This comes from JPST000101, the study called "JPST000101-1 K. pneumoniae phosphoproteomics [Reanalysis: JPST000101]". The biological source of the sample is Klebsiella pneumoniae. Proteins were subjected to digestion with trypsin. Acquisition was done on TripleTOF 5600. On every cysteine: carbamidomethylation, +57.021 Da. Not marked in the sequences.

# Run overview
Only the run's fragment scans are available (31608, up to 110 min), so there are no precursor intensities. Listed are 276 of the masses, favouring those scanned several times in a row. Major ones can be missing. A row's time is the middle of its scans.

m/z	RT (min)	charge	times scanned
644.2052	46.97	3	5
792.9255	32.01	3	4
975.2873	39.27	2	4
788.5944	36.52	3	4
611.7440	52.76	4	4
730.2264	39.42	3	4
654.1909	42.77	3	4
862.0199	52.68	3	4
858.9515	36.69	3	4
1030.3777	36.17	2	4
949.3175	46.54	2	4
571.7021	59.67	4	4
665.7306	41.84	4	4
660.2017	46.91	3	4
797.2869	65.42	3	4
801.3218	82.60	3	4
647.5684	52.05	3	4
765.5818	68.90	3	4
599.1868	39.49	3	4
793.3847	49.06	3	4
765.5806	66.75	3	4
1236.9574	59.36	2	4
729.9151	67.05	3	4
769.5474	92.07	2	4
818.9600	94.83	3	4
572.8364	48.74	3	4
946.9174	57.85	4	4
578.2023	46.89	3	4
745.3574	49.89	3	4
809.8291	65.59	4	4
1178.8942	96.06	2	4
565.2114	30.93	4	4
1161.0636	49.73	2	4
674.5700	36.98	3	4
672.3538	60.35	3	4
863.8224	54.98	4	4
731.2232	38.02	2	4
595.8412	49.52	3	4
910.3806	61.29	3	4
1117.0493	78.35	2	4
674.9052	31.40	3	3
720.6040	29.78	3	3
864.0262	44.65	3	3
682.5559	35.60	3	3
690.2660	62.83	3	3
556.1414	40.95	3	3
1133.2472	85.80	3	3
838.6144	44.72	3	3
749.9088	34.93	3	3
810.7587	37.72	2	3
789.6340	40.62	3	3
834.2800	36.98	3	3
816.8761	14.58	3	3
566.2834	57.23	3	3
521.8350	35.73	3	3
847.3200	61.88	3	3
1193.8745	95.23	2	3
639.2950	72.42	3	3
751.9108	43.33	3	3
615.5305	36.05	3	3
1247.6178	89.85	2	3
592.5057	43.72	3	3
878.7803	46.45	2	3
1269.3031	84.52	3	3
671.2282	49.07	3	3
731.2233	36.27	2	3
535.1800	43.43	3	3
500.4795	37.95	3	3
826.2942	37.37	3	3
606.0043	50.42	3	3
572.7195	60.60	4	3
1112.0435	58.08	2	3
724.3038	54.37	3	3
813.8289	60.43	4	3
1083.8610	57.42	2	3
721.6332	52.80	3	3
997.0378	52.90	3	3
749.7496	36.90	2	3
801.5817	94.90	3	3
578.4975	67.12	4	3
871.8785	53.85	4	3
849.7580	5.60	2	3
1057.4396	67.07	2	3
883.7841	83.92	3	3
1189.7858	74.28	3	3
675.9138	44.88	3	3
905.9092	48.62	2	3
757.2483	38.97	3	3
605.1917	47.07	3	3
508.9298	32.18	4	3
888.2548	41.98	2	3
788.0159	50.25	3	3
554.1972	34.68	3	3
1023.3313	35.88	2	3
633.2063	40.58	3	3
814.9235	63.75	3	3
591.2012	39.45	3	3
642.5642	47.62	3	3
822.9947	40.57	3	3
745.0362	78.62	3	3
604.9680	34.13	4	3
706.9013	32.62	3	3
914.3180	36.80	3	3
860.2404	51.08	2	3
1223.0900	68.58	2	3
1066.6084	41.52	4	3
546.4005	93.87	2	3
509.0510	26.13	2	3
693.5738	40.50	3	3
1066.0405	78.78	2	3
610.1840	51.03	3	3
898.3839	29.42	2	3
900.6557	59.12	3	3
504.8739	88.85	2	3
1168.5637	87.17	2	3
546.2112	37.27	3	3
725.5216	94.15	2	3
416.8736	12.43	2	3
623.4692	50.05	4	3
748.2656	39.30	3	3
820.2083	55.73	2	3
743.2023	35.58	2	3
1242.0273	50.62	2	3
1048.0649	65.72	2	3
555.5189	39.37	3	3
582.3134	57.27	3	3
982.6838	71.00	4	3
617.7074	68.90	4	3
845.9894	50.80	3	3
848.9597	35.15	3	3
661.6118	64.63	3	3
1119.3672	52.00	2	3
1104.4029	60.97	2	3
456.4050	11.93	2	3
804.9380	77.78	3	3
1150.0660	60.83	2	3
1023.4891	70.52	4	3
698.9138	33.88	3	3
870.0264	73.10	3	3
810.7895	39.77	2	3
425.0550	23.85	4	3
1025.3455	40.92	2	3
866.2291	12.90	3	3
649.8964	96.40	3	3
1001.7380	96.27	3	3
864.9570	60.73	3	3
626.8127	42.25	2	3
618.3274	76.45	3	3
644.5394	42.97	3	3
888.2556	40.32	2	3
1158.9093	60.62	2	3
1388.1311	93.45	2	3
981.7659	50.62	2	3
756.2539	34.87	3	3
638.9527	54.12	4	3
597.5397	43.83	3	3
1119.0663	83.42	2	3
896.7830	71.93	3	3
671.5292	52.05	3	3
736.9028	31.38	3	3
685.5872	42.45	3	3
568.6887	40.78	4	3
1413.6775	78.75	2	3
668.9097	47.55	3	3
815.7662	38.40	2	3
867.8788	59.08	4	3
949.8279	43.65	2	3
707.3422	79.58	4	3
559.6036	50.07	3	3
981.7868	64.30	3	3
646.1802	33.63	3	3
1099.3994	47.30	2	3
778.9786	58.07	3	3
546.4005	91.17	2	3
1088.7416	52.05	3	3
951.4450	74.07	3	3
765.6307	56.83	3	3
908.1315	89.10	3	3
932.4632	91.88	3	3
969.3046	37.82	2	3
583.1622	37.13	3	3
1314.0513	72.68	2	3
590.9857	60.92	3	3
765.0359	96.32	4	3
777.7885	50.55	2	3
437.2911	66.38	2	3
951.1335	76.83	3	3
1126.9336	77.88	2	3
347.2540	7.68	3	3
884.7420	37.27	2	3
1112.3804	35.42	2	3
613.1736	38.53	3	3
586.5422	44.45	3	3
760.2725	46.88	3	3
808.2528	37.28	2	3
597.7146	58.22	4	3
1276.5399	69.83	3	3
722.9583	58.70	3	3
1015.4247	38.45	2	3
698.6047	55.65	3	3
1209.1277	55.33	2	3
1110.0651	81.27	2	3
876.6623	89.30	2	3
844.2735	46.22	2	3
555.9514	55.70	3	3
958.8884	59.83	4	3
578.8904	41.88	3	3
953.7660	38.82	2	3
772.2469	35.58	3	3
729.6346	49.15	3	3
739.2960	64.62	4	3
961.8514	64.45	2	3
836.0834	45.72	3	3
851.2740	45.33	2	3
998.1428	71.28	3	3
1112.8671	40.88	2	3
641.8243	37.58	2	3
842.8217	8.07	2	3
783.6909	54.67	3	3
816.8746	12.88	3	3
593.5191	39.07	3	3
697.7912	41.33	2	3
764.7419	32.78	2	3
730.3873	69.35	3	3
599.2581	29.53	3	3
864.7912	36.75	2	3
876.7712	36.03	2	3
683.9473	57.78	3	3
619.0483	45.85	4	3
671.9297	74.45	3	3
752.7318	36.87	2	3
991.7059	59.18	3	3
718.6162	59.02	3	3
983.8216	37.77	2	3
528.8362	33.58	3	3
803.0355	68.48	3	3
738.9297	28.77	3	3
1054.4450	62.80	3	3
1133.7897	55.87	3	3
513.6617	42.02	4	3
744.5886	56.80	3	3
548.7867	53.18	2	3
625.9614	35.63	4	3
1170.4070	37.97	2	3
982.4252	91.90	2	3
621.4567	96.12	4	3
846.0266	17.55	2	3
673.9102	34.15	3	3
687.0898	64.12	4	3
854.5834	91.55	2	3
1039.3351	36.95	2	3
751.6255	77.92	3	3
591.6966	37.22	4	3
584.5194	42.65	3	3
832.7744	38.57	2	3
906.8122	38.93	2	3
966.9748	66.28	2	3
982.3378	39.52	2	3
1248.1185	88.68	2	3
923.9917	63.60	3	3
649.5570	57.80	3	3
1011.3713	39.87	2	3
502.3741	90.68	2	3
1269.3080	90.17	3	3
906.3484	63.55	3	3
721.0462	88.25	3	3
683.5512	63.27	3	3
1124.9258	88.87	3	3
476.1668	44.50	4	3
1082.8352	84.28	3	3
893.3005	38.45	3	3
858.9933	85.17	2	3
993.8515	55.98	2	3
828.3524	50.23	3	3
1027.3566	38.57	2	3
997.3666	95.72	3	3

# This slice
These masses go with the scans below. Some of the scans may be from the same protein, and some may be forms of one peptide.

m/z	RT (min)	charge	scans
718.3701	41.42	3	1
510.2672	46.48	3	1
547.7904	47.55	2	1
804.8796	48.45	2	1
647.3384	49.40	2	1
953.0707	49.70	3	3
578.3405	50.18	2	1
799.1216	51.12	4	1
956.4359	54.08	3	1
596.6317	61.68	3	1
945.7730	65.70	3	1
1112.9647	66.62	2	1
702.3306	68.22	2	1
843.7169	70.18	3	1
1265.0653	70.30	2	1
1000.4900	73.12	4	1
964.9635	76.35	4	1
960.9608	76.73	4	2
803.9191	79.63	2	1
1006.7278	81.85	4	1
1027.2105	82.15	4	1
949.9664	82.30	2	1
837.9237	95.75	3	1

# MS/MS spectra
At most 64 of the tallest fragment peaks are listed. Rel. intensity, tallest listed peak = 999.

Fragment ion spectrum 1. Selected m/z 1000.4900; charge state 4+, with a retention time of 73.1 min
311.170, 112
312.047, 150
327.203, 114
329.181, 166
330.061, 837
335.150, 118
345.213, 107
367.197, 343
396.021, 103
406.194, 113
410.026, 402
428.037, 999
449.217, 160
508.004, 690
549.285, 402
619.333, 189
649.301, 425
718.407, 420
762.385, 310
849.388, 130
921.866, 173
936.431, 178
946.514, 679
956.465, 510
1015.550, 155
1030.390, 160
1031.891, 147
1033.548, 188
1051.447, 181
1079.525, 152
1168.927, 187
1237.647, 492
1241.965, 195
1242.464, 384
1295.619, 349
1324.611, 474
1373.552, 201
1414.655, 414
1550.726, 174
Likeliest peptide: RAFIMVLDSFGIGATEDADRFGDVGADTLGHIAEACAK via the M+2 peak (0.90)
Source protein: Phosphopentomutase (deoB, A6THZ8)
Assignments:
311.170, 112 <none>
312.047, 150 <none>
327.203, 114 <none>
329.181, 166 <none>
330.061, 837 <none>
335.150, 118 <none>
345.213, 107 <none>
367.197, 343 <none>
396.021, 103 <none>
406.194, 113 <none>
410.026, 402 <none>
428.037, 999 <none>
449.217, 160 <y4>
508.004, 690 <none>
549.285, 402 <none>
619.333, 189 <b5>
649.301, 425 <y6>
718.407, 420 <b6>
762.385, 310 <y7>
849.388, 130 <none>
921.866, 173 <none>
936.431, 178 <none>
946.514, 679 <b8>
956.465, 510 <y9>
1015.550, 155 <b9-H2O>
1030.390, 160 <none>
1031.891, 147 <none>
1033.548, 188 <b9>
1051.447, 181 <none>
1079.525, 152 <none>
1168.927, 187 <none>
1237.647, 492 <b11>
1241.965, 195 <none>
1242.464, 384 <none>
1295.619, 349 <y25++>
1324.611, 474 <none>
1373.552, 201 <none>
1414.655, 414 <none>
1550.726, 174 <none>

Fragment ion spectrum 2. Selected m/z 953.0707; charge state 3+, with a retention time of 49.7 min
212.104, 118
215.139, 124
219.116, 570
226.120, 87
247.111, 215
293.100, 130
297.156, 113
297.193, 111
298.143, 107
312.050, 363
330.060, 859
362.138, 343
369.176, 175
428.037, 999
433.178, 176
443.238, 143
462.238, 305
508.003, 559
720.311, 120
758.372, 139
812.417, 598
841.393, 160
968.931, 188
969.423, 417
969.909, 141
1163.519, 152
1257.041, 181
Likeliest peptide: none found

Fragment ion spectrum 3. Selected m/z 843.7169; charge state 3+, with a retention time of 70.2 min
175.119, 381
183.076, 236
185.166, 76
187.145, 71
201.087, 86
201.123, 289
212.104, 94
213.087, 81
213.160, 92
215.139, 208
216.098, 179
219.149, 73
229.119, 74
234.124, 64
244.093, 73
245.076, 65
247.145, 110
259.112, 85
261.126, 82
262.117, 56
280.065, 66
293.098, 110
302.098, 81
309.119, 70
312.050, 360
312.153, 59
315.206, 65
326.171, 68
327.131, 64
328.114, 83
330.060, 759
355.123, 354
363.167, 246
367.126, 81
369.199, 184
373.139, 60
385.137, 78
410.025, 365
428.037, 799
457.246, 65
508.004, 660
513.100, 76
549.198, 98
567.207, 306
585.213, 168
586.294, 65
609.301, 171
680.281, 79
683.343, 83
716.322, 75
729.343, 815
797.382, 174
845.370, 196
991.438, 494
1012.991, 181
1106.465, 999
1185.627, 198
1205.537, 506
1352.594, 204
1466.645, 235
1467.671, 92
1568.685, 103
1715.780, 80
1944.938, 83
Likeliest peptide: EAGDETIVFTNFVDFDSSWGHR (0.99)
Source protein: Phosphopentomutase (deoB, A6THZ8)
Assignments:
175.119, 381 <y1>
183.076, 236 <b2-H2O>
185.166, 76 <none>
187.145, 71 <none>
201.087, 86 <b2>
201.123, 289 <none>
212.104, 94 <none>
213.087, 81 <none>
213.160, 92 <none>
215.139, 208 <none>
216.098, 179 <none>
219.149, 73 <none>
229.119, 74 <none>
234.124, 64 <none>
244.093, 73 <int(AGD)>
245.076, 65 <none>
247.145, 110 <none>
259.112, 85 <none>
261.126, 82 <none>
262.117, 56 <none>
280.065, 66 <none>
293.098, 110 <none>
302.098, 81 <int(GDE)>
309.119, 70 <none>
312.050, 360 <none>
312.153, 59 <none>
315.206, 65 <none>
326.171, 68 <none>
327.131, 64 <none>
328.114, 83 <none>
330.060, 759 <none>
355.123, 354 <b4-H2O>
363.167, 246 <int(FTN)>
367.126, 81 <none>
369.199, 184 <y3>
373.139, 60 <b4>
385.137, 78 <none>
410.025, 365 <none>
428.037, 799 <none>
457.246, 65 <none>
508.004, 660 <none>
513.100, 76 <none>
549.198, 98 <none>
567.207, 306 <none>
585.213, 168 <b6-H2O>
586.294, 65 <none>
609.301, 171 <none>
680.281, 79 <none>
683.343, 83 <none>
716.322, 75 <none>
729.343, 815 <y6>
797.382, 174 <none>
845.370, 196 <none>
991.438, 494 <y8>
1012.991, 181 <none>
1106.465, 999 <y9>
1185.627, 198 <none>
1205.537, 506 <y10>
1352.594, 204 <y11>
1466.645, 235 <y12>
1467.671, 92 <none>
1568.685, 103 <none>
1715.780, 80 <none>
1944.938, 83 <none>

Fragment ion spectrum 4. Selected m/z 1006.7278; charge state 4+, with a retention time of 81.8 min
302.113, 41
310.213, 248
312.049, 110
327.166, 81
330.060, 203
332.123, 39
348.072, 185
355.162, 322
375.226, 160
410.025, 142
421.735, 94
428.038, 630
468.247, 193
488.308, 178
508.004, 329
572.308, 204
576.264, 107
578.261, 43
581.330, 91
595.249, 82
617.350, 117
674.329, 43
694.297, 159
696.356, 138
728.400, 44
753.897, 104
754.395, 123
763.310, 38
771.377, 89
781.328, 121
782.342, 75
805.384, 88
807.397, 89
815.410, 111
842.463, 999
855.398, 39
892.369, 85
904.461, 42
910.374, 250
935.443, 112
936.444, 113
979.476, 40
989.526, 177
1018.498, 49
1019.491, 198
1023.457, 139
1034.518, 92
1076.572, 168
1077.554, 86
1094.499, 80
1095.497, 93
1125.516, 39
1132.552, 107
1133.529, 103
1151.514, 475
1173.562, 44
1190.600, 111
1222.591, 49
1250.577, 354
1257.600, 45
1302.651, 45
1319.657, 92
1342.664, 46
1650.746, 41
Likeliest peptide: DTPSGHWEIAGVPVLFDWGYFSDQENSFPQELLDK (0.90)
Source protein: Phosphopentomutase (deoB, A6THZ8)
Assignments:
302.113, 41 <int(DW)>
310.213, 248 <int(PVL)>
312.049, 110 <none>
327.166, 81 <none>
330.060, 203 <none>
332.123, 39 <none>
348.072, 185 <none>
355.162, 322 <int(PQE)>
375.226, 160 <y3>
410.025, 142 <none>
421.735, 94 <y7++>
428.038, 630 <none>
468.247, 193 <int(PQEL)>
488.308, 178 <y4>
508.004, 329 <none>
572.308, 204 <int(PVLFD)>
576.264, 107 <b11++>
578.261, 43 <none>
581.330, 91 <int(PQELL)>
595.249, 82 <b6>
617.350, 117 <y5>
674.329, 43 <b13++>
694.297, 159 <int(PSGHWE)>
696.356, 138 <int(PQELLD)>
728.400, 44 <none>
753.897, 104 <none>
754.395, 123 <none>
763.310, 38 <b7-H2O>
771.377, 89 <b15-H2O++>
781.328, 121 <b7>
782.342, 75 <none>
805.384, 88 <none>
807.397, 89 <none>
815.410, 111 <none>
842.463, 999 <y7>
855.398, 39 <none>
892.369, 85 <b8-H2O>
904.461, 42 <none>
910.374, 250 <b8>
935.443, 112 <none>
936.444, 113 <none>
979.476, 40 <none>
989.526, 177 <y8>
1018.498, 49 <none>
1019.491, 198 <none>
1023.457, 139 <b9>
1034.518, 92 <none>
1076.572, 168 <y9>
1077.554, 86 <none>
1094.499, 80 <b10>
1095.497, 93 <b10 13C>
1125.516, 39 <none>
1132.552, 107 <none>
1133.529, 103 <none>
1151.514, 475 <b11>
1173.562, 44 <y10-NH3>
1190.600, 111 <y10>
1222.591, 49 <b22-H2O++>
1250.577, 354 <b12>
1257.600, 45 <none>
1302.651, 45 <none>
1319.657, 92 <y11>
1342.664, 46 <none>
1650.746, 41 <none>

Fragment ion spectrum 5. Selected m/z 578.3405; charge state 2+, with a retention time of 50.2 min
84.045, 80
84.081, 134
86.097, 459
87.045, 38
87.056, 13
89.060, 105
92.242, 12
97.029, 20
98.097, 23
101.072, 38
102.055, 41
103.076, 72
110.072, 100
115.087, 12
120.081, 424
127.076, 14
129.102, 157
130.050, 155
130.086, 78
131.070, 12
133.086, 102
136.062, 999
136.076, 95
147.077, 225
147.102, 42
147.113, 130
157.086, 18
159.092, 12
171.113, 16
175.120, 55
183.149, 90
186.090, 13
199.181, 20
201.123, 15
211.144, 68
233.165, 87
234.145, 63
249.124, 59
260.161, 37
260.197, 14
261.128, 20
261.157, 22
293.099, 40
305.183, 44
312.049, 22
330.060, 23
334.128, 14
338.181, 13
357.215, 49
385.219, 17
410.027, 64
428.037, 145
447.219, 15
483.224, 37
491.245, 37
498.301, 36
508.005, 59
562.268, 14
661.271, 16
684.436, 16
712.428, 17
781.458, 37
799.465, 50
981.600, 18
Likeliest peptide: RVEITLSPLQ (0.99)
Source protein: Outer membrane protein (yiaD, A6TFG2)
Assignments:
84.045, 80 <E-H2O immonium>
84.081, 134 <none>
86.097, 459 <L/I immonium>
87.045, 38 <none>
87.056, 13 <none>
89.060, 105 <none>
92.242, 12 <none>
97.029, 20 <none>
98.097, 23 <none>
101.072, 38 <Q immonium>
102.055, 41 <E immonium>
103.076, 72 <none>
110.072, 100 <none>
115.087, 12 <none>
120.081, 424 <none>
127.076, 14 <none>
129.102, 157 <none>
130.050, 155 <y1-NH3>
130.086, 78 <none>
131.070, 12 <none>
133.086, 102 <none>
136.062, 999 <none>
136.076, 95 <none>
147.077, 225 <y1>
147.102, 42 <none>
147.113, 130 <none>
157.086, 18 <none>
159.092, 12 <none>
171.113, 16 <none>
175.120, 55 <none>
183.149, 90 <none>
186.090, 13 <none>
199.181, 20 <none>
201.123, 15 <none>
211.144, 68 <none>
233.165, 87 <none>
234.145, 63 <none>
249.124, 59 <none>
260.161, 37 <y2>
260.197, 14 <none>
261.128, 20 <none>
261.157, 22 <none>
293.099, 40 <none>
305.183, 44 <none>
312.049, 22 <none>
330.060, 23 <none>
334.128, 14 <none>
338.181, 13 <none>
357.215, 49 <y3>
385.219, 17 <b3>
410.027, 64 <none>
428.037, 145 <none>
447.219, 15 <none>
483.224, 37 <none>
491.245, 37 <none>
498.301, 36 <b4>
508.005, 59 <none>
562.268, 14 <none>
661.271, 16 <none>
684.436, 16 <a6>
712.428, 17 <b6>
781.458, 37 <b7-H2O>
799.465, 50 <b7>
981.600, 18 <none>

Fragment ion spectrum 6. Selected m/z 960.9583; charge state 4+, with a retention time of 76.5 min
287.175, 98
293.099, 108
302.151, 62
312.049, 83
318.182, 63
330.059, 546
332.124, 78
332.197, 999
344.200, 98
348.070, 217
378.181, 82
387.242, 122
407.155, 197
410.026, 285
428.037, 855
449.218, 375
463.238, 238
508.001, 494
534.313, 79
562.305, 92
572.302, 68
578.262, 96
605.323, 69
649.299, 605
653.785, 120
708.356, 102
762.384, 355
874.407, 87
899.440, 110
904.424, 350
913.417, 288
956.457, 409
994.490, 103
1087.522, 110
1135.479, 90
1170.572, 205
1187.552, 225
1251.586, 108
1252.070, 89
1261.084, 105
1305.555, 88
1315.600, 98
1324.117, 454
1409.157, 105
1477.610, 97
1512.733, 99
Likeliest peptide: AFIMVLDSFGIGATEDADRFGDVGADTLGHIAEACAK (0.90)
Source protein: Phosphopentomutase (deoB, A6THZ8)
Assignments:
287.175, 98 <none>
293.099, 108 <none>
302.151, 62 <none>
312.049, 83 <none>
318.182, 63 <int(FGI)>
330.059, 546 <none>
332.124, 78 <none>
332.197, 999 <b3>
344.200, 98 <int(IMV)>
348.070, 217 <none>
378.181, 82 <y3>
387.242, 122 <none>
407.155, 197 <int(DSFG)>
410.026, 285 <none>
428.037, 855 <none>
449.218, 375 <y4>
463.238, 238 <b4>
508.001, 494 <none>
534.313, 79 <a5>
562.305, 92 <b5>
572.302, 68 <none>
578.262, 96 <y5>
605.323, 69 <none>
649.299, 605 <y6>
653.785, 120 <none>
708.356, 102 <none>
762.384, 355 <y7>
874.407, 87 <none>
899.440, 110 <y8>
904.424, 350 <none>
913.417, 288 <none>
956.457, 409 <y9>
994.490, 103 <y19++>
1087.522, 110 <y21++>
1135.479, 90 <none>
1170.572, 205 <none>
1187.552, 225 <none>
1251.586, 108 <none>
1252.070, 89 <none>
1261.084, 105 <none>
1305.555, 88 <none>
1315.600, 98 <y26-NH3++>
1324.117, 454 <y26++>
1409.157, 105 <y28++>
1477.610, 97 <none>
1512.733, 99 <y15>

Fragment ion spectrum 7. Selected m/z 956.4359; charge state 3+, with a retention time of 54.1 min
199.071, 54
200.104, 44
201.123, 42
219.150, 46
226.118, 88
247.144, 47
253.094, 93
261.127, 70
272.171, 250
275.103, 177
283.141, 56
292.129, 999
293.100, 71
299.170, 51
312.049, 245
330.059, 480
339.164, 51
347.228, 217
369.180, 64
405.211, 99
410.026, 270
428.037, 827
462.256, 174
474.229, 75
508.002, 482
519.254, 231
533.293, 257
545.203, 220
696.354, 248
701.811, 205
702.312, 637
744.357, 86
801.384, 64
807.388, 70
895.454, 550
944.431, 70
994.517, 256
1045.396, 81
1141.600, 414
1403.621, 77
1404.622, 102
Likeliest peptide: YQLNPQGM[Oxidation]DTSNM[Oxidation]DVFVAQYADTVK (0.99)
Source protein: Thiol:disulfide interchange protein (dsbA, A6TG65)
Assignments:
199.071, 54 <none>
200.104, 44 <int(AQ)>
201.123, 42 <int(TV)>
219.150, 46 <int(VF-CO)>
226.118, 88 <int(PQ)>
247.144, 47 <int(VF)>
253.094, 93 <none>
261.127, 70 <none>
272.171, 250 <none>
275.103, 177 <b2-NH3>
283.141, 56 <int(PQG)>
292.129, 999 <b2>
293.100, 71 <none>
299.170, 51 <int(VAQ)>
312.049, 245 <none>
330.059, 480 <none>
339.164, 51 <none>
347.228, 217 <y3>
369.180, 64 <none>
405.211, 99 <b3>
410.026, 270 <none>
428.037, 827 <none>
462.256, 174 <y4>
474.229, 75 <none>
508.002, 482 <none>
519.254, 231 <b4>
533.293, 257 <y5>
545.203, 220 <int(PQGM[Oxidation]D)>
696.354, 248 <y6>
701.811, 205 <none>
702.312, 637 <none>
744.357, 86 <b6>
801.384, 64 <b7>
807.388, 70 <y7-NH3>
895.454, 550 <y8>
944.431, 70 <none>
994.517, 256 <y9>
1045.396, 81 <none>
1141.600, 414 <y10>
1403.621, 77 <none>
1404.622, 102 <none>

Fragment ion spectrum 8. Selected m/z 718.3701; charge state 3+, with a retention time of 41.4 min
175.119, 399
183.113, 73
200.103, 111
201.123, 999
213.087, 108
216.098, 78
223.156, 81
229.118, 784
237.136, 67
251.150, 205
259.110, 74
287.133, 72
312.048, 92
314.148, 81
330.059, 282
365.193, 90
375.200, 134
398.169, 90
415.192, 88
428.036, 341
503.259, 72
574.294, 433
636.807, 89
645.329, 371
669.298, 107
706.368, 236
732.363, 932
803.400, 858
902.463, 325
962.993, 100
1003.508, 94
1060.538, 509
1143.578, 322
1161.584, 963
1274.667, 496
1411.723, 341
Likeliest peptide: VETNAGAVHLTGTVASAAQAER (0.99)
Source protein: Osmotically-inducible protein Y (osmY, A0A485VQK3)
Assignments:
175.119, 399 <y1>
183.113, 73 <none>
200.103, 111 <int(AQ)>
201.123, 999 <a2>
213.087, 108 <none>
216.098, 78 <int(TN)>
223.156, 81 <int(HL-CO)>
229.118, 784 <b2>
237.136, 67 <int(VH)>
251.150, 205 <int(HL)>
259.110, 74 <none>
287.133, 72 <y2-NH3>
312.048, 92 <none>
314.148, 81 <int(NAGA)>
330.059, 282 <none>
365.193, 90 <int(GAVH)>
375.200, 134 <y3>
398.169, 90 <none>
415.192, 88 <none>
428.036, 341 <none>
503.259, 72 <y4>
574.294, 433 <y5>
636.807, 89 <none>
645.329, 371 <y6>
669.298, 107 <none>
706.368, 236 <y14++>
732.363, 932 <y7>
803.400, 858 <y8>
902.463, 325 <y9>
962.993, 100 <y20++>
1003.508, 94 <y10>
1060.538, 509 <y11>
1143.578, 322 <y12-H2O>
1161.584, 963 <y12>
1274.667, 496 <y13>
1411.723, 341 <y14>

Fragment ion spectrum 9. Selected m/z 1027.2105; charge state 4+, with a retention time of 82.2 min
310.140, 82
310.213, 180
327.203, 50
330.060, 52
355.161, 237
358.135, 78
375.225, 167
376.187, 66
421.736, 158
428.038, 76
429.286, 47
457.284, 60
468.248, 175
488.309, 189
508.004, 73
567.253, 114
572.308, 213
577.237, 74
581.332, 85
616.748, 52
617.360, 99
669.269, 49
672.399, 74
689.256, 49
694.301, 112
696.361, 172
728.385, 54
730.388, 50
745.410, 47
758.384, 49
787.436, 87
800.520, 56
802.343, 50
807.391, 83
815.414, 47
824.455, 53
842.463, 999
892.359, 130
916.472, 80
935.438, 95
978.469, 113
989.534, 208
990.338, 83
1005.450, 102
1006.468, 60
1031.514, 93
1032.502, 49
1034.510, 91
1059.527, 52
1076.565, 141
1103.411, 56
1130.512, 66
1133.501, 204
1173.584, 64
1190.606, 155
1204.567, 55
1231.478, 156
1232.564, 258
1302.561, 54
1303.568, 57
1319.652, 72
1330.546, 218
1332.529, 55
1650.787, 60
Likeliest peptide: DT[Phospho]PSGHWEIAGVPVLFDWGYFSDQENSFPQELLDK via the M+2 peak (0.40); or DT[Phospho]PSGHWEIAGVPVLFDWGYFSDQ[Deamidated]ENSFPQELLDK via the M+1 peak (0.25); or DTPS[Phospho]GHWEIAGVPVLFDWGYFSDQENSFPQELLDK via the M+2 peak (0.20)
Source protein: Phosphopentomutase (deoB, A6THZ8)
Assignments, assuming the first:
310.140, 82 <none>
310.213, 180 <int(PVL)>
327.203, 50 <none>
330.060, 52 <none>
355.161, 237 <int(PQE)>
358.135, 78 <none>
375.225, 167 <y3>
376.187, 66 <int(LFD)>
421.736, 158 <y7++>
428.038, 76 <none>
429.286, 47 <none>
457.284, 60 <int(PVLF)>
468.248, 175 <int(PQEL)>
488.309, 189 <y4>
508.004, 73 <none>
567.253, 114 <b11-H3PO4++>
572.308, 213 <int(PVLFD)>
577.237, 74 <b6-H3PO4>
581.332, 85 <int(PQELL)>
616.748, 52 <none>
617.360, 99 <none>
669.269, 49 <none>
672.399, 74 <none>
689.256, 49 <none>
694.301, 112 <none>
696.361, 172 <int(PQELLD)>
728.385, 54 <y6-NH3>
730.388, 50 <none>
745.410, 47 <y6>
758.384, 49 <int(PVLFDW)>
787.436, 87 <none>
800.520, 56 <none>
802.343, 50 <none>
807.391, 83 <none>
815.414, 47 <none>
824.455, 53 <y7-H2O>
842.463, 999 <y7>
892.359, 130 <b8-H3PO4>
916.472, 80 <none>
935.438, 95 <none>
978.469, 113 <none>
989.534, 208 <y8>
990.338, 83 <b8>
1005.450, 102 <b9-H3PO4>
1006.468, 60 <none>
1031.514, 93 <none>
1032.502, 49 <none>
1034.510, 91 <none>
1059.527, 52 <none>
1076.565, 141 <y9>
1103.411, 56 <b9>
1130.512, 66 <none>
1133.501, 204 <b11-H3PO4>
1173.584, 64 <y10-NH3>
1190.606, 155 <y10>
1204.567, 55 <none>
1231.478, 156 <b11>
1232.564, 258 <b12-H3PO4>
1302.561, 54 <a12>
1303.568, 57 <a12 13C>
1319.652, 72 <y11>
1330.546, 218 <b12>
1332.529, 55 <none>
1650.787, 60 <none>

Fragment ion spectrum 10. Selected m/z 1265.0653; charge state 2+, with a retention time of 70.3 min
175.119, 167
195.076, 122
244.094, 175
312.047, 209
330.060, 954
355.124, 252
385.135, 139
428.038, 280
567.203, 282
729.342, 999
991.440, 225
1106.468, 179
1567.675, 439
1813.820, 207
The same neutral mass as scan 3, in a different charge state and at about the same time. The peaks in common include scan 3's y1, y6, y8 and y9.
Likeliest peptide: EAGDETIVFTNFVDFDSSWGHR (0.90)
Source protein: Phosphopentomutase (deoB, A6THZ8)
Assignments:
175.119, 167 <y1>
195.076, 122 <none>
244.094, 175 <int(AGD)>
312.047, 209 <none>
330.060, 954 <none>
355.124, 252 <b4-H2O>
385.135, 139 <none>
428.038, 280 <none>
567.203, 282 <none>
729.342, 999 <y6>
991.440, 225 <y8>
1106.468, 179 <y9>
1567.675, 439 <y13>
1813.820, 207 <y15>

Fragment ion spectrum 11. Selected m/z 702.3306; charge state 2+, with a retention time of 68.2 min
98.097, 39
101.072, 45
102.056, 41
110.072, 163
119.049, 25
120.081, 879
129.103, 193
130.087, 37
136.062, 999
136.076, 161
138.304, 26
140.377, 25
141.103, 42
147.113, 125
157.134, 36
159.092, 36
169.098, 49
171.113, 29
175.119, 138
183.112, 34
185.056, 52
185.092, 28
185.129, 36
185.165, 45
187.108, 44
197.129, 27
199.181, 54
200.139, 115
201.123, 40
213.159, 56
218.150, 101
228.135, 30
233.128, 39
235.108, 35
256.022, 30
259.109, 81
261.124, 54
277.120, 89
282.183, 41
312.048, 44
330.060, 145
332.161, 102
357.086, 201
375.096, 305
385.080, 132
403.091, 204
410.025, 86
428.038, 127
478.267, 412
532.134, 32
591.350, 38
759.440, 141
Likeliest peptide: not identified

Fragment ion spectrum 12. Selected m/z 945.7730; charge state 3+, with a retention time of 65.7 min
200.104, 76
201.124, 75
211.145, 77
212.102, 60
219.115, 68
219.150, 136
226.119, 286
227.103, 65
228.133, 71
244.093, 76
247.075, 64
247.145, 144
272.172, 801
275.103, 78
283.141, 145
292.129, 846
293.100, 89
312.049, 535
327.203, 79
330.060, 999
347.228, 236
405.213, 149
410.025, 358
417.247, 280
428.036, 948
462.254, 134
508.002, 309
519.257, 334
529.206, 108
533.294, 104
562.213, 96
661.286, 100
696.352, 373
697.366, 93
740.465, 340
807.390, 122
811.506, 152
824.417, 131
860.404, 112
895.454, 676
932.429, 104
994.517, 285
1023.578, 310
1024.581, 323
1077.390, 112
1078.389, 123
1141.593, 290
Against scan 7, the neutral mass is about 31.99 Da lighter. The peaks in common include that scan's b4, y3, y4, y5, y6, y8, y9 and y10.
Likeliest peptide: YQLNPQGMDTSNMDVFVAQYADTVK (0.99)
Source protein: Thiol:disulfide interchange protein (dsbA, A6TG65)
Assignments:
200.104, 76 <none>
201.124, 75 <none>
211.145, 77 <none>
212.102, 60 <none>
219.115, 68 <none>
219.150, 136 <none>
226.119, 286 <none>
227.103, 65 <none>
228.133, 71 <none>
244.093, 76 <none>
247.075, 64 <none>
247.145, 144 <none>
272.172, 801 <none>
275.103, 78 <b2-NH3>
283.141, 145 <int(PQG)>
292.129, 846 <b2>
293.100, 89 <none>
312.049, 535 <none>
327.203, 79 <none>
330.060, 999 <none>
347.228, 236 <y3>
405.213, 149 <b3>
410.025, 358 <none>
417.247, 280 <int(VFVA)>
428.036, 948 <none>
462.254, 134 <y4>
508.002, 309 <none>
519.257, 334 <b4>
529.206, 108 <int(PQGMD)>
533.294, 104 <y5>
562.213, 96 <none>
661.286, 100 <none>
696.352, 373 <y6>
697.366, 93 <none>
740.465, 340 <none>
807.390, 122 <y7-NH3>
811.506, 152 <none>
824.417, 131 <y7>
860.404, 112 <none>
895.454, 676 <y8>
932.429, 104 <b8>
994.517, 285 <y9>
1023.578, 310 <none>
1024.581, 323 <none>
1077.390, 112 <none>
1078.389, 123 <none>
1141.593, 290 <y10>

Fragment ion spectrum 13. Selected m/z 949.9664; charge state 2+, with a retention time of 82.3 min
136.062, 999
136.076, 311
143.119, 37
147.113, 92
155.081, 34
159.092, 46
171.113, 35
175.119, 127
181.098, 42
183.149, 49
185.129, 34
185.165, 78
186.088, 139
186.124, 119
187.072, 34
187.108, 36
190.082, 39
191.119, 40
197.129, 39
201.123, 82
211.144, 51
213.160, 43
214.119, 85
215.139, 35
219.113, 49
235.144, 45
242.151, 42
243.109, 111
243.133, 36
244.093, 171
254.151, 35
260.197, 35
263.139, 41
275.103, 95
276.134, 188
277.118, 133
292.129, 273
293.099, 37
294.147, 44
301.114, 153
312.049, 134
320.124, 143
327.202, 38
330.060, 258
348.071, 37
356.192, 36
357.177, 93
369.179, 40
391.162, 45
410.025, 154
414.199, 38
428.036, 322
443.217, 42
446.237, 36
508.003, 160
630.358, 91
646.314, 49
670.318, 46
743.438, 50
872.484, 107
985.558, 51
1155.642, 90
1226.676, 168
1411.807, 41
Likeliest peptide: DGFAALAS[Phospho]TIEILAAAER (0.75); or DGFAALAST[Phospho]IEILAAAER (0.20)
Same sequence; the site is what is uncertain.
Source protein: Histidinol dehydrogenase (hisD, A0AAX1L194)
Assignments, assuming the first:
136.062, 999 <none>
136.076, 311 <none>
143.119, 37 <none>
147.113, 92 <none>
155.081, 34 <none>
159.092, 46 <none>
171.113, 35 <none>
175.119, 127 <y1>
181.098, 42 <none>
183.149, 49 <none>
185.129, 34 <none>
185.165, 78 <none>
186.088, 139 <none>
186.124, 119 <none>
187.072, 34 <none>
187.108, 36 <none>
190.082, 39 <none>
191.119, 40 <none>
197.129, 39 <none>
201.123, 82 <none>
211.144, 51 <none>
213.160, 43 <none>
214.119, 85 <none>
215.139, 35 <none>
219.113, 49 <none>
235.144, 45 <none>
242.151, 42 <none>
243.109, 111 <none>
243.133, 36 <none>
244.093, 171 <none>
254.151, 35 <none>
260.197, 35 <none>
263.139, 41 <none>
275.103, 95 <none>
276.134, 188 <none>
277.118, 133 <none>
292.129, 273 <a3>
293.099, 37 <none>
294.147, 44 <none>
301.114, 153 <none>
312.049, 134 <none>
320.124, 143 <b3>
327.202, 38 <none>
330.060, 258 <none>
348.071, 37 <none>
356.192, 36 <none>
357.177, 93 <none>
369.179, 40 <none>
391.162, 45 <b4>
410.025, 154 <none>
414.199, 38 <none>
428.036, 322 <none>
443.217, 42 <none>
446.237, 36 <y4>
508.003, 160 <none>
630.358, 91 <y6>
646.314, 49 <b7>
670.318, 46 <none>
743.438, 50 <y7>
872.484, 107 <y8>
985.558, 51 <none>
1155.642, 90 <y11-H3PO4>
1226.676, 168 <y12-H3PO4>
1411.807, 41 <none>

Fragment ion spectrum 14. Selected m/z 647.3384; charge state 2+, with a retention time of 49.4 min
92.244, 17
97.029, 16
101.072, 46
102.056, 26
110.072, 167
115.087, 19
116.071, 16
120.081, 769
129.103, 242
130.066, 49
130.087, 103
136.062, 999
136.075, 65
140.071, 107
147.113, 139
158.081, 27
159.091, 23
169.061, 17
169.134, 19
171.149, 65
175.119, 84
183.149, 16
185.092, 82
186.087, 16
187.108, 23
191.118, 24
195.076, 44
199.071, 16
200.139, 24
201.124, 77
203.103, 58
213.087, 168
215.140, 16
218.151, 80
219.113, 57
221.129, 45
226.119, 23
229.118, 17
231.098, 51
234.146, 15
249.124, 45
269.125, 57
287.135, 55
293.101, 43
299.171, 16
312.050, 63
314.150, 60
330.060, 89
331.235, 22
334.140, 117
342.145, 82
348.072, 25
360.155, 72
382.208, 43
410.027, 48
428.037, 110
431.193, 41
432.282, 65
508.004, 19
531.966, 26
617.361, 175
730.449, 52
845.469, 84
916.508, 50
Likeliest peptide: ETFADIGQTIAK (0.99)
Source protein: Phosphopentomutase (deoB, A6THZ8)
Assignments:
92.244, 17 <none>
97.029, 16 <none>
101.072, 46 <Q immonium>
102.056, 26 <a1>
110.072, 167 <none>
115.087, 19 <none>
116.071, 16 <none>
120.081, 769 <F immonium>
129.103, 242 <y1-H2O>
130.066, 49 <none>
130.087, 103 <y1-NH3>
136.062, 999 <none>
136.075, 65 <none>
140.071, 107 <none>
147.113, 139 <y1>
158.081, 27 <none>
159.091, 23 <none>
169.061, 17 <none>
169.134, 19 <none>
171.149, 65 <none>
175.119, 84 <none>
183.149, 16 <none>
185.092, 82 <none>
186.087, 16 <none>
187.108, 23 <none>
191.118, 24 <none>
195.076, 44 <none>
199.071, 16 <none>
200.139, 24 <y2-H2O>
201.124, 77 <y2-NH3>
203.103, 58 <a2>
213.087, 168 <b2-H2O>
215.140, 16 <none>
218.151, 80 <y2>
219.113, 57 <none>
221.129, 45 <none>
226.119, 23 <none>
229.118, 17 <none>
231.098, 51 <b2>
234.146, 15 <none>
249.124, 45 <none>
269.125, 57 <int(GQT-H2O)>
287.135, 55 <int(GQT)>
293.101, 43 <none>
299.171, 16 <int(IGQ)>
312.050, 63 <none>
314.150, 60 <none>
330.060, 89 <none>
331.235, 22 <y3>
334.140, 117 <int(FAD)>
342.145, 82 <none>
348.072, 25 <none>
360.155, 72 <b3-H2O>
382.208, 43 <none>
410.027, 48 <none>
428.037, 110 <none>
431.193, 41 <b4-H2O>
432.282, 65 <y4>
508.004, 19 <none>
531.966, 26 <none>
617.361, 175 <y6>
730.449, 52 <y7>
845.469, 84 <y8>
916.508, 50 <y9>

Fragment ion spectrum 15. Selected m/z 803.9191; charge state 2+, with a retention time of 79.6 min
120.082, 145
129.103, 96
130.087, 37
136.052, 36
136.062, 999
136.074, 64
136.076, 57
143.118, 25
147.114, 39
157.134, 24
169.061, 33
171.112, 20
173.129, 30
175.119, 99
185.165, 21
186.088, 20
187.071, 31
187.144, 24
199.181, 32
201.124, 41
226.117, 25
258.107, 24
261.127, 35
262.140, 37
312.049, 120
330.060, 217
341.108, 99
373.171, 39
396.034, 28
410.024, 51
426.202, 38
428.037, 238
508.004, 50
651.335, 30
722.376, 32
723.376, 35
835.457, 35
Likeliest peptide: QGDGLSTIIAFLEDK (0.90)
Source protein: Urease accessory protein UreG (ureG, A6TE45)
Assignments:
120.082, 145 <F immonium>
129.103, 96 <y1-H2O>
130.087, 37 <y1-NH3>
136.052, 36 <none>
136.062, 999 <none>
136.074, 64 <none>
136.076, 57 <none>
143.118, 25 <none>
147.114, 39 <y1>
157.134, 24 <none>
169.061, 33 <b2-NH3>
171.112, 20 <none>
173.129, 30 <none>
175.119, 99 <none>
185.165, 21 <none>
186.088, 20 <b2>
187.071, 31 <none>
187.144, 24 <none>
199.181, 32 <none>
201.124, 41 <none>
226.117, 25 <none>
258.107, 24 <none>
261.127, 35 <none>
262.140, 37 <y2>
312.049, 120 <none>
330.060, 217 <none>
341.108, 99 <b4-NH3>
373.171, 39 <y3-H2O>
396.034, 28 <none>
410.024, 51 <none>
426.202, 38 <none>
428.037, 238 <none>
508.004, 50 <none>
651.335, 30 <y5>
722.376, 32 <y6>
723.376, 35 <none>
835.457, 35 <y7>

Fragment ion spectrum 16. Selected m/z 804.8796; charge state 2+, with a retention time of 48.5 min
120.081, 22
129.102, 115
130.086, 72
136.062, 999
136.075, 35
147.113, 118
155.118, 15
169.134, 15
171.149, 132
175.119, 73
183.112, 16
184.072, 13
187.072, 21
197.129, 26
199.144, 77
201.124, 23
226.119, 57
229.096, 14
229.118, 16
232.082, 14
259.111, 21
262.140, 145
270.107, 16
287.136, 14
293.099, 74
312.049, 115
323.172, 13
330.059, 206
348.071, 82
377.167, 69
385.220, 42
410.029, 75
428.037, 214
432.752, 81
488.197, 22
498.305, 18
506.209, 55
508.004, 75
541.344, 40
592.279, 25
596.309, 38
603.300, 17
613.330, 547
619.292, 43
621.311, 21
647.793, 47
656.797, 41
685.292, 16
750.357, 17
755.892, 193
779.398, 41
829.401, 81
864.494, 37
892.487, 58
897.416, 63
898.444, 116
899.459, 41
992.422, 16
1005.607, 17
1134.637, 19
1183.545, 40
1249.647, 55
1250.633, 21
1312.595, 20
Likeliest peptide: RVEIDPS[Phospho]LLEDDK (0.99)
Source protein: Nucleoid-associated protein KPN78578_04440 (KPN78578_04440, A6T5N4)
Assignments:
120.081, 22 <none>
129.102, 115 <y1-H2O>
130.086, 72 <y1-NH3>
136.062, 999 <none>
136.075, 35 <none>
147.113, 118 <y1>
155.118, 15 <none>
169.134, 15 <none>
171.149, 132 <none>
175.119, 73 <none>
183.112, 16 <none>
184.072, 13 <none>
187.072, 21 <none>
197.129, 26 <none>
199.144, 77 <none>
201.124, 23 <none>
226.119, 57 <none>
229.096, 14 <none>
229.118, 16 <none>
232.082, 14 <none>
259.111, 21 <none>
262.140, 145 <y2>
270.107, 16 <none>
287.136, 14 <none>
293.099, 74 <none>
312.049, 115 <none>
323.172, 13 <none>
330.059, 206 <none>
348.071, 82 <none>
377.167, 69 <y3>
385.220, 42 <b3>
410.029, 75 <none>
428.037, 214 <none>
432.752, 81 <none>
488.197, 22 <y4-H2O>
498.305, 18 <b4>
506.209, 55 <y4>
508.004, 75 <none>
541.344, 40 <none>
592.279, 25 <none>
596.309, 38 <b5-NH3>
603.300, 17 <none>
613.330, 547 <b5>
619.292, 43 <y5>
621.311, 21 <none>
647.793, 47 <none>
656.797, 41 <none>
685.292, 16 <none>
750.357, 17 <none>
755.892, 193 <precursor-H3PO4++>
779.398, 41 <b7-H3PO4>
829.401, 81 <none>
864.494, 37 <none>
892.487, 58 <b8-H3PO4>
897.416, 63 <none>
898.444, 116 <y8-H3PO4>
899.459, 41 <none>
992.422, 16 <none>
1005.607, 17 <none>
1134.637, 19 <none>
1183.545, 40 <none>
1249.647, 55 <b11-H3PO4>
1250.633, 21 <none>
1312.595, 20 <none>

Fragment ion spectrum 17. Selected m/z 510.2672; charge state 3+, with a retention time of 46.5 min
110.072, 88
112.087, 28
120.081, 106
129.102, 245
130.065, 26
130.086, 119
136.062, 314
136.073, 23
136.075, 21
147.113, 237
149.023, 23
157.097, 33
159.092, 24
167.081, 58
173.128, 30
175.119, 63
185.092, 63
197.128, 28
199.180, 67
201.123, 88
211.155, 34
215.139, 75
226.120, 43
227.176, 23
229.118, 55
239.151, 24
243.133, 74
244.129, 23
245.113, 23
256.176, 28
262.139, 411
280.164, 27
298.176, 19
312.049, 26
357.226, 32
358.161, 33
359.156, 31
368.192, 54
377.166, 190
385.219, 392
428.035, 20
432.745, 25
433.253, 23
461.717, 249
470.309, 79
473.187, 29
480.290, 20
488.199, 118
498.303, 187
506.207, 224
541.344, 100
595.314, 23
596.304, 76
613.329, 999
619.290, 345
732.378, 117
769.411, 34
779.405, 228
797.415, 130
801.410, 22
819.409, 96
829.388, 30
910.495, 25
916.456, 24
Against scan 16, the neutral mass is about 79.96 Da lighter. Recurring here: that scan's b3, b4, b5, y1, y2, y3, y4 and y5.
Likeliest peptide: RVEIDPSLLEDDK (0.99)
Source protein: Nucleoid-associated protein KPN78578_04440 (KPN78578_04440, A6T5N4)
Assignments:
110.072, 88 <none>
112.087, 28 <R-NH3 immonium>
120.081, 106 <b2-NH3++>
129.102, 245 <y1-H2O>
130.065, 26 <none>
130.086, 119 <y1-NH3>
136.062, 314 <none>
136.073, 23 <none>
136.075, 21 <none>
147.113, 237 <y1>
149.023, 23 <none>
157.097, 33 <int(PS-CO)>
159.092, 24 <none>
167.081, 58 <int(PS-H2O)>
173.128, 30 <int(SL-CO)>
175.119, 63 <none>
185.092, 63 <int(PS)>
197.128, 28 <none>
199.180, 67 <int(LL-CO)>
201.123, 88 <int(SL)>
211.155, 34 <none>
215.139, 75 <int(EI-CO)>
226.120, 43 <none>
227.176, 23 <int(LL)>
229.118, 55 <int(VE)>
239.151, 24 <b2-NH3>
243.133, 74 <int(EI)>
244.129, 23 <y2-H2O>
245.113, 23 <y2-NH3>
256.176, 28 <b2>
262.139, 411 <y2>
280.164, 27 <int(PSL-H2O)>
298.176, 19 <int(PSL)>
312.049, 26 <none>
357.226, 32 <a3>
358.161, 33 <int(EID)>
359.156, 31 <y3-H2O>
368.192, 54 <b3-NH3>
377.166, 190 <y3>
385.219, 392 <b3>
428.035, 20 <none>
432.745, 25 <none>
433.253, 23 <none>
461.717, 249 <none>
470.309, 79 <a4>
473.187, 29 <int(LEDD)>
480.290, 20 <b4-H2O>
488.199, 118 <y4-H2O>
498.303, 187 <b4>
506.207, 224 <y4>
541.344, 100 <none>
595.314, 23 <b5-H2O>
596.304, 76 <b5-NH3>
613.329, 999 <b5>
619.290, 345 <y5>
732.378, 117 <y6>
769.411, 34 <none>
779.405, 228 <b7-H2O>
797.415, 130 <b7>
801.410, 22 <none>
819.409, 96 <y7>
829.388, 30 <none>
910.495, 25 <b8>
916.456, 24 <y8>

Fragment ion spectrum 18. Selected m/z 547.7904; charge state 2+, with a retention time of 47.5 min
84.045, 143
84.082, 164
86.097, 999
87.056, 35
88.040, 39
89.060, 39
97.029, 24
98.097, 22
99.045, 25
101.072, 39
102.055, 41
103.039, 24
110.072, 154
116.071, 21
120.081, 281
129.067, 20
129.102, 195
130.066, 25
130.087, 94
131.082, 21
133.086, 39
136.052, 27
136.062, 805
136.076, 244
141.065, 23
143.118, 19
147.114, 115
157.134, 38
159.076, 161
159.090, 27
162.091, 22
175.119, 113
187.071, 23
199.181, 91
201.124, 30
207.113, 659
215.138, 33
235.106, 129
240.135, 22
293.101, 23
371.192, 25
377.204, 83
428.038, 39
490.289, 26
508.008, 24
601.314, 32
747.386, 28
Likeliest peptide: SFIEQITEK (0.98)
Source protein: Uncharacterized protein (NCTC9140_03974, A0A377TTH8)
Assignments:
84.045, 143 <E-H2O immonium>
84.082, 164 <K-NH3 immonium>
86.097, 999 <L/I immonium>
87.056, 35 <none>
88.040, 39 <none>
89.060, 39 <none>
97.029, 24 <none>
98.097, 22 <none>
99.045, 25 <none>
101.072, 39 <Q immonium>
102.055, 41 <E immonium>
103.039, 24 <none>
110.072, 154 <none>
116.071, 21 <none>
120.081, 281 <F immonium>
129.067, 20 <none>
129.102, 195 <y1-H2O>
130.066, 25 <none>
130.087, 94 <y1-NH3>
131.082, 21 <none>
133.086, 39 <none>
136.052, 27 <none>
136.062, 805 <none>
136.076, 244 <none>
141.065, 23 <none>
143.118, 19 <none>
147.114, 115 <y1>
157.134, 38 <none>
159.076, 161 <none>
159.090, 27 <none>
162.091, 22 <none>
175.119, 113 <none>
187.071, 23 <none>
199.181, 91 <none>
201.124, 30 <none>
207.113, 659 <a2>
215.138, 33 <int(IT)>
235.106, 129 <b2>
240.135, 22 <none>
293.101, 23 <none>
371.192, 25 <int(IEQ)>
377.204, 83 <y3>
428.038, 39 <none>
490.289, 26 <y4>
508.008, 24 <none>
601.314, 32 <y5-NH3>
747.386, 28 <y6>

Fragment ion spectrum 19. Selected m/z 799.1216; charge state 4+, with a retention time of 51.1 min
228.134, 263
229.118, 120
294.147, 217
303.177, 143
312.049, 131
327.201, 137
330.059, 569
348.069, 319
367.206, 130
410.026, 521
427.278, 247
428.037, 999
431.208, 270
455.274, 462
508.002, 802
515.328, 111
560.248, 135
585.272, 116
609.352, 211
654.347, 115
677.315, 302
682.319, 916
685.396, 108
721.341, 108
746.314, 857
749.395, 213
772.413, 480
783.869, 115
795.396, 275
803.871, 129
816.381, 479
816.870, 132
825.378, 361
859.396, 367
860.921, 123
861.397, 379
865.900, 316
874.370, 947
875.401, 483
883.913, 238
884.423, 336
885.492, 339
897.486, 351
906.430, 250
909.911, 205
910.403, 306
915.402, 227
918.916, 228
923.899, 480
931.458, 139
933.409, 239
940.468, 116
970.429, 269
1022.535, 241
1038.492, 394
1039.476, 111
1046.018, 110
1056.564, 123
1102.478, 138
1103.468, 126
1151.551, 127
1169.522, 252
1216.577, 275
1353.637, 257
Likeliest peptide: RANLPGYLGNCHSS[Phospho]GTVILDQLGEEHM[Oxidation]K via the M+1 peak (0.45); or RANLPGYLGNCHS[Phospho]SGTVILDQLGEEHM[Oxidation]K via the M+1 peak (0.40); or RANLPGYLGNCHSSGT[Phospho]VILDQLGEEHM[Oxidation]K via the M+1 peak (0.10)
Same sequence; the site is what is uncertain.
Source protein: Phosphopentomutase (deoB, A6THZ8)
Assignments, assuming the first:
228.134, 263 <none>
229.118, 120 <none>
294.147, 217 <y2>
303.177, 143 <none>
312.049, 131 <none>
327.201, 137 <none>
330.059, 569 <none>
348.069, 319 <none>
367.206, 130 <y3-CH4SO>
410.026, 521 <none>
427.278, 247 <a4>
428.037, 999 <none>
431.208, 270 <y3>
455.274, 462 <b4>
508.002, 802 <none>
515.328, 111 <none>
560.248, 135 <y4>
585.272, 116 <none>
609.352, 211 <b6>
654.347, 115 <none>
677.315, 302 <b12++>
682.319, 916 <y6-CH4SO>
685.396, 108 <none>
721.341, 108 <none>
746.314, 857 <y6>
749.395, 213 <none>
772.413, 480 <b7>
783.869, 115 <b15-H3PO4++>
795.396, 275 <y7-CH4SO>
803.871, 129 <none>
816.381, 479 <b22+++>
816.870, 132 <none>
825.378, 361 <none>
859.396, 367 <y7>
860.921, 123 <none>
861.397, 379 <none>
865.900, 316 <none>
874.370, 947 <b16-H2O++>
875.401, 483 <none>
883.913, 238 <b17-H3PO4++>
884.423, 336 <none>
885.492, 339 <b8>
897.486, 351 <none>
906.430, 250 <none>
909.911, 205 <none>
910.403, 306 <none>
915.402, 227 <none>
918.916, 228 <none>
923.899, 480 <b17-H2O++>
931.458, 139 <none>
933.409, 239 <none>
940.468, 116 <b18-H3PO4++>
970.429, 269 <y8-NH3>
1022.535, 241 <none>
1038.492, 394 <none>
1039.476, 111 <none>
1046.018, 110 <none>
1056.564, 123 <b10>
1102.478, 138 <y9>
1103.468, 126 <none>
1151.551, 127 <none>
1169.522, 252 <none>
1216.577, 275 <b11>
1353.637, 257 <b12>

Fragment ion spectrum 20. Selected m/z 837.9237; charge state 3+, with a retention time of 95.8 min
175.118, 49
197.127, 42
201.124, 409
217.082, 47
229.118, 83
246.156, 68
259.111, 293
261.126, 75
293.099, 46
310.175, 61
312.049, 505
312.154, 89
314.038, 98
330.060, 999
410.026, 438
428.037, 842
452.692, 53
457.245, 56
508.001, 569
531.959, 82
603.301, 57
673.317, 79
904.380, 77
Likeliest peptide: unassigned

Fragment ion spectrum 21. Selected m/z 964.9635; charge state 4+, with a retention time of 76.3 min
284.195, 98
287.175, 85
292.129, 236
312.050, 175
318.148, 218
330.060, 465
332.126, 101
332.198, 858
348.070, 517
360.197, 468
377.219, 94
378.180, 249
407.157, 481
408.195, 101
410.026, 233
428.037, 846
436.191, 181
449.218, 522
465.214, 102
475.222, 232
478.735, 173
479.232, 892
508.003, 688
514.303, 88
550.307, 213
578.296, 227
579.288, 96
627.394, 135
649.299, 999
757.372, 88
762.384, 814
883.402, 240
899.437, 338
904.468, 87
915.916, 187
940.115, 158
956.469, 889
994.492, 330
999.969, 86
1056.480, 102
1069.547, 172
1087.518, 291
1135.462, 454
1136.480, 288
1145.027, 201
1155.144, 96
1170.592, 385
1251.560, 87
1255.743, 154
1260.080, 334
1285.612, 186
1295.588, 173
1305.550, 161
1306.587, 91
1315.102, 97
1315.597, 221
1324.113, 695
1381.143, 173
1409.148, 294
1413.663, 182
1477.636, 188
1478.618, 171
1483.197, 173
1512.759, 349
Against scan 6, the neutral mass is about 16.02 Da heavier. Recurring here: scan 6's y7, y8, y9, y15, y19++, y21++, y26++ and y28++.
Likeliest peptide: AFIM[Oxidation]VLDSFGIGATEDADRFGDVGADTLGHIAEACAK (0.99)
Source protein: Phosphopentomutase (deoB, A6THZ8)
Assignments:
284.195, 98 <none>
287.175, 85 <none>
292.129, 236 <int(SFG)>
312.050, 175 <none>
318.148, 218 <none>
330.060, 465 <none>
332.126, 101 <none>
332.198, 858 <b3>
348.070, 517 <none>
360.197, 468 <int(IM[Oxidation]V)>
377.219, 94 <none>
378.180, 249 <y3>
407.157, 481 <int(DSFG)>
408.195, 101 <int(FIM[Oxidation])>
410.026, 233 <none>
428.037, 846 <none>
436.191, 181 <none>
449.218, 522 <y4>
465.214, 102 <none>
475.222, 232 <int(M[Oxidation]VLD)>
478.735, 173 <y9++>
479.232, 892 <b4>
508.003, 688 <none>
514.303, 88 <b5-CH4SO>
550.307, 213 <a5>
578.296, 227 <b5>
579.288, 96 <none>
627.394, 135 <none>
649.299, 999 <y6>
757.372, 88 <none>
762.384, 814 <y7>
883.402, 240 <none>
899.437, 338 <y8>
904.468, 87 <none>
915.916, 187 <none>
940.115, 158 <none>
956.469, 889 <y9>
994.492, 330 <y19++>
999.969, 86 <none>
1056.480, 102 <none>
1069.547, 172 <y10>
1087.518, 291 <y21++>
1135.462, 454 <none>
1136.480, 288 <none>
1145.027, 201 <y22++>
1155.144, 96 <none>
1170.592, 385 <y11>
1251.560, 87 <y24-NH3++>
1255.743, 154 <none>
1260.080, 334 <y24++>
1285.612, 186 <y12>
1295.588, 173 <y25++>
1305.550, 161 <none>
1306.587, 91 <none>
1315.102, 97 <y26-H2O++>
1315.597, 221 <y26-NH3++>
1324.113, 695 <y26++>
1381.143, 173 <none>
1409.148, 294 <y28++>
1413.663, 182 <y14>
1477.636, 188 <none>
1478.618, 171 <none>
1483.197, 173 <none>
1512.759, 349 <y15>

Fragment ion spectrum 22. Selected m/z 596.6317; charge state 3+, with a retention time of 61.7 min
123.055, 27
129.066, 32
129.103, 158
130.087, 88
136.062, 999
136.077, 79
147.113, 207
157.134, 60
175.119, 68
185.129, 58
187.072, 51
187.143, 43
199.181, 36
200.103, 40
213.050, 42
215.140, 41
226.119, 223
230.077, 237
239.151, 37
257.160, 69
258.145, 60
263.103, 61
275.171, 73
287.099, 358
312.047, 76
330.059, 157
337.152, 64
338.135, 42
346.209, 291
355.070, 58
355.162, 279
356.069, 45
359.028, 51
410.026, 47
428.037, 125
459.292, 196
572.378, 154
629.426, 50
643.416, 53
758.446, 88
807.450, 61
Likeliest peptide: DNGLPQEEFDALIAQK (0.99)
Source protein: Protein YhjJ, putative peptidase (yhjJ, A0A2X3BRT4)
Assignments:
123.055, 27 <none>
129.066, 32 <none>
129.103, 158 <y1-H2O>
130.087, 88 <y1-NH3>
136.062, 999 <none>
136.077, 79 <none>
147.113, 207 <y1>
157.134, 60 <none>
175.119, 68 <none>
185.129, 58 <none>
187.072, 51 <none>
187.143, 43 <none>
199.181, 36 <none>
200.103, 40 <none>
213.050, 42 <b2-NH3>
215.140, 41 <none>
226.119, 223 <none>
230.077, 237 <b2>
239.151, 37 <none>
257.160, 69 <y2-H2O>
258.145, 60 <y2-NH3>
263.103, 61 <none>
275.171, 73 <y2>
287.099, 358 <b3>
312.047, 76 <none>
330.059, 157 <none>
337.152, 64 <int(PQE-H2O)>
338.135, 42 <none>
346.209, 291 <y3>
355.070, 58 <none>
355.162, 279 <int(PQE)>
356.069, 45 <none>
359.028, 51 <none>
410.026, 47 <none>
428.037, 125 <none>
459.292, 196 <y4>
572.378, 154 <y5>
629.426, 50 <none>
643.416, 53 <y6>
758.446, 88 <y7>
807.450, 61 <none>

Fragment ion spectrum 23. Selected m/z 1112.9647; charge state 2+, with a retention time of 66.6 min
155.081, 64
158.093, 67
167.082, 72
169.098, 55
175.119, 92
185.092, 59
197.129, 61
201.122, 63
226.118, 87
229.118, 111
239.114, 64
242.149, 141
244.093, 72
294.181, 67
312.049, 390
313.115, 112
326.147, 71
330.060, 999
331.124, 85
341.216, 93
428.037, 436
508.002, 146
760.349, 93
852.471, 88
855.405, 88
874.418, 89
Likeliest peptide: no reliable match

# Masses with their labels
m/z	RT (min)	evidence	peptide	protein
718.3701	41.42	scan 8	VETNAGAVHLTGTVASAAQAER	osmY
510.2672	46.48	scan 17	RVEIDPSLLEDDK	KPN78578_04440
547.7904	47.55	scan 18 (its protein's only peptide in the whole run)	SFIEQITEK	Uncharacterized protein (A0A377TTH8) (rests on one peptide)
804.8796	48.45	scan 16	RVEIDPS[Phospho]LLEDDK	KPN78578_04440
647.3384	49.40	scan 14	ETFADIGQTIAK	deoB
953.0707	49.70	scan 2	no label	-
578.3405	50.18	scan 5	RVEITLSPLQ	yiaD
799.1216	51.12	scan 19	RANLPGYLGNCHSS[Phospho]GTVILDQLGEEHM[Oxidation]K via the M+1 peak (site uncertain)	deoB
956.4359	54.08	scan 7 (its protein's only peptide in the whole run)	YQLNPQGM[Oxidation]DTSNM[Oxidation]DVFVAQYADTVK	dsbA (rests on one peptide)
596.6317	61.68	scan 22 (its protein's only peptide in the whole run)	DNGLPQEEFDALIAQK	yhjJ (rests on one peptide)
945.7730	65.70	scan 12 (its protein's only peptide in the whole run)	YQLNPQGMDTSNMDVFVAQYADTVK	dsbA (rests on one peptide)
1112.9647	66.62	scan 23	no label	-
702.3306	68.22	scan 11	no label	-
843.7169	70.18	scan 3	EAGDETIVFTNFVDFDSSWGHR	deoB
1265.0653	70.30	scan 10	EAGDETIVFTNFVDFDSSWGHR	deoB
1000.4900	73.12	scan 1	RAFIMVLDSFGIGATEDADRFGDVGADTLGHIAEACAK via the M+2 peak	deoB
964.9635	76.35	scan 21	AFIM[Oxidation]VLDSFGIGATEDADRFGDVGADTLGHIAEACAK	deoB
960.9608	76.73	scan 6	AFIMVLDSFGIGATEDADRFGDVGADTLGHIAEACAK	deoB
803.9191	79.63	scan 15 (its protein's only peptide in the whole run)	QGDGLSTIIAFLEDK	ureG (rests on one peptide)
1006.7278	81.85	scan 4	DTPSGHWEIAGVPVLFDWGYFSDQENSFPQELLDK	deoB
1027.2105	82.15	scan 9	DT[Phospho]PSGHWEIAGVPVLFDWGYFSDQENSFPQELLDK via the M+2 peak (modification uncertain)	deoB
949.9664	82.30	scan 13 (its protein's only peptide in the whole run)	DGFAALAS[Phospho]TIEILAAAER (site uncertain)	hisD (rests on one peptide)
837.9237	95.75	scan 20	no label	-

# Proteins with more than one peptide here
- Scans 1, 3, 4, 6, 9, 10, 14, 19 and 21: 6 peptides of Phosphopentomutase (deoB, A6THZ8). These scans cover residues 7-44, 101-135, 139-166, 295-316 and 386-397 of its 411 residues.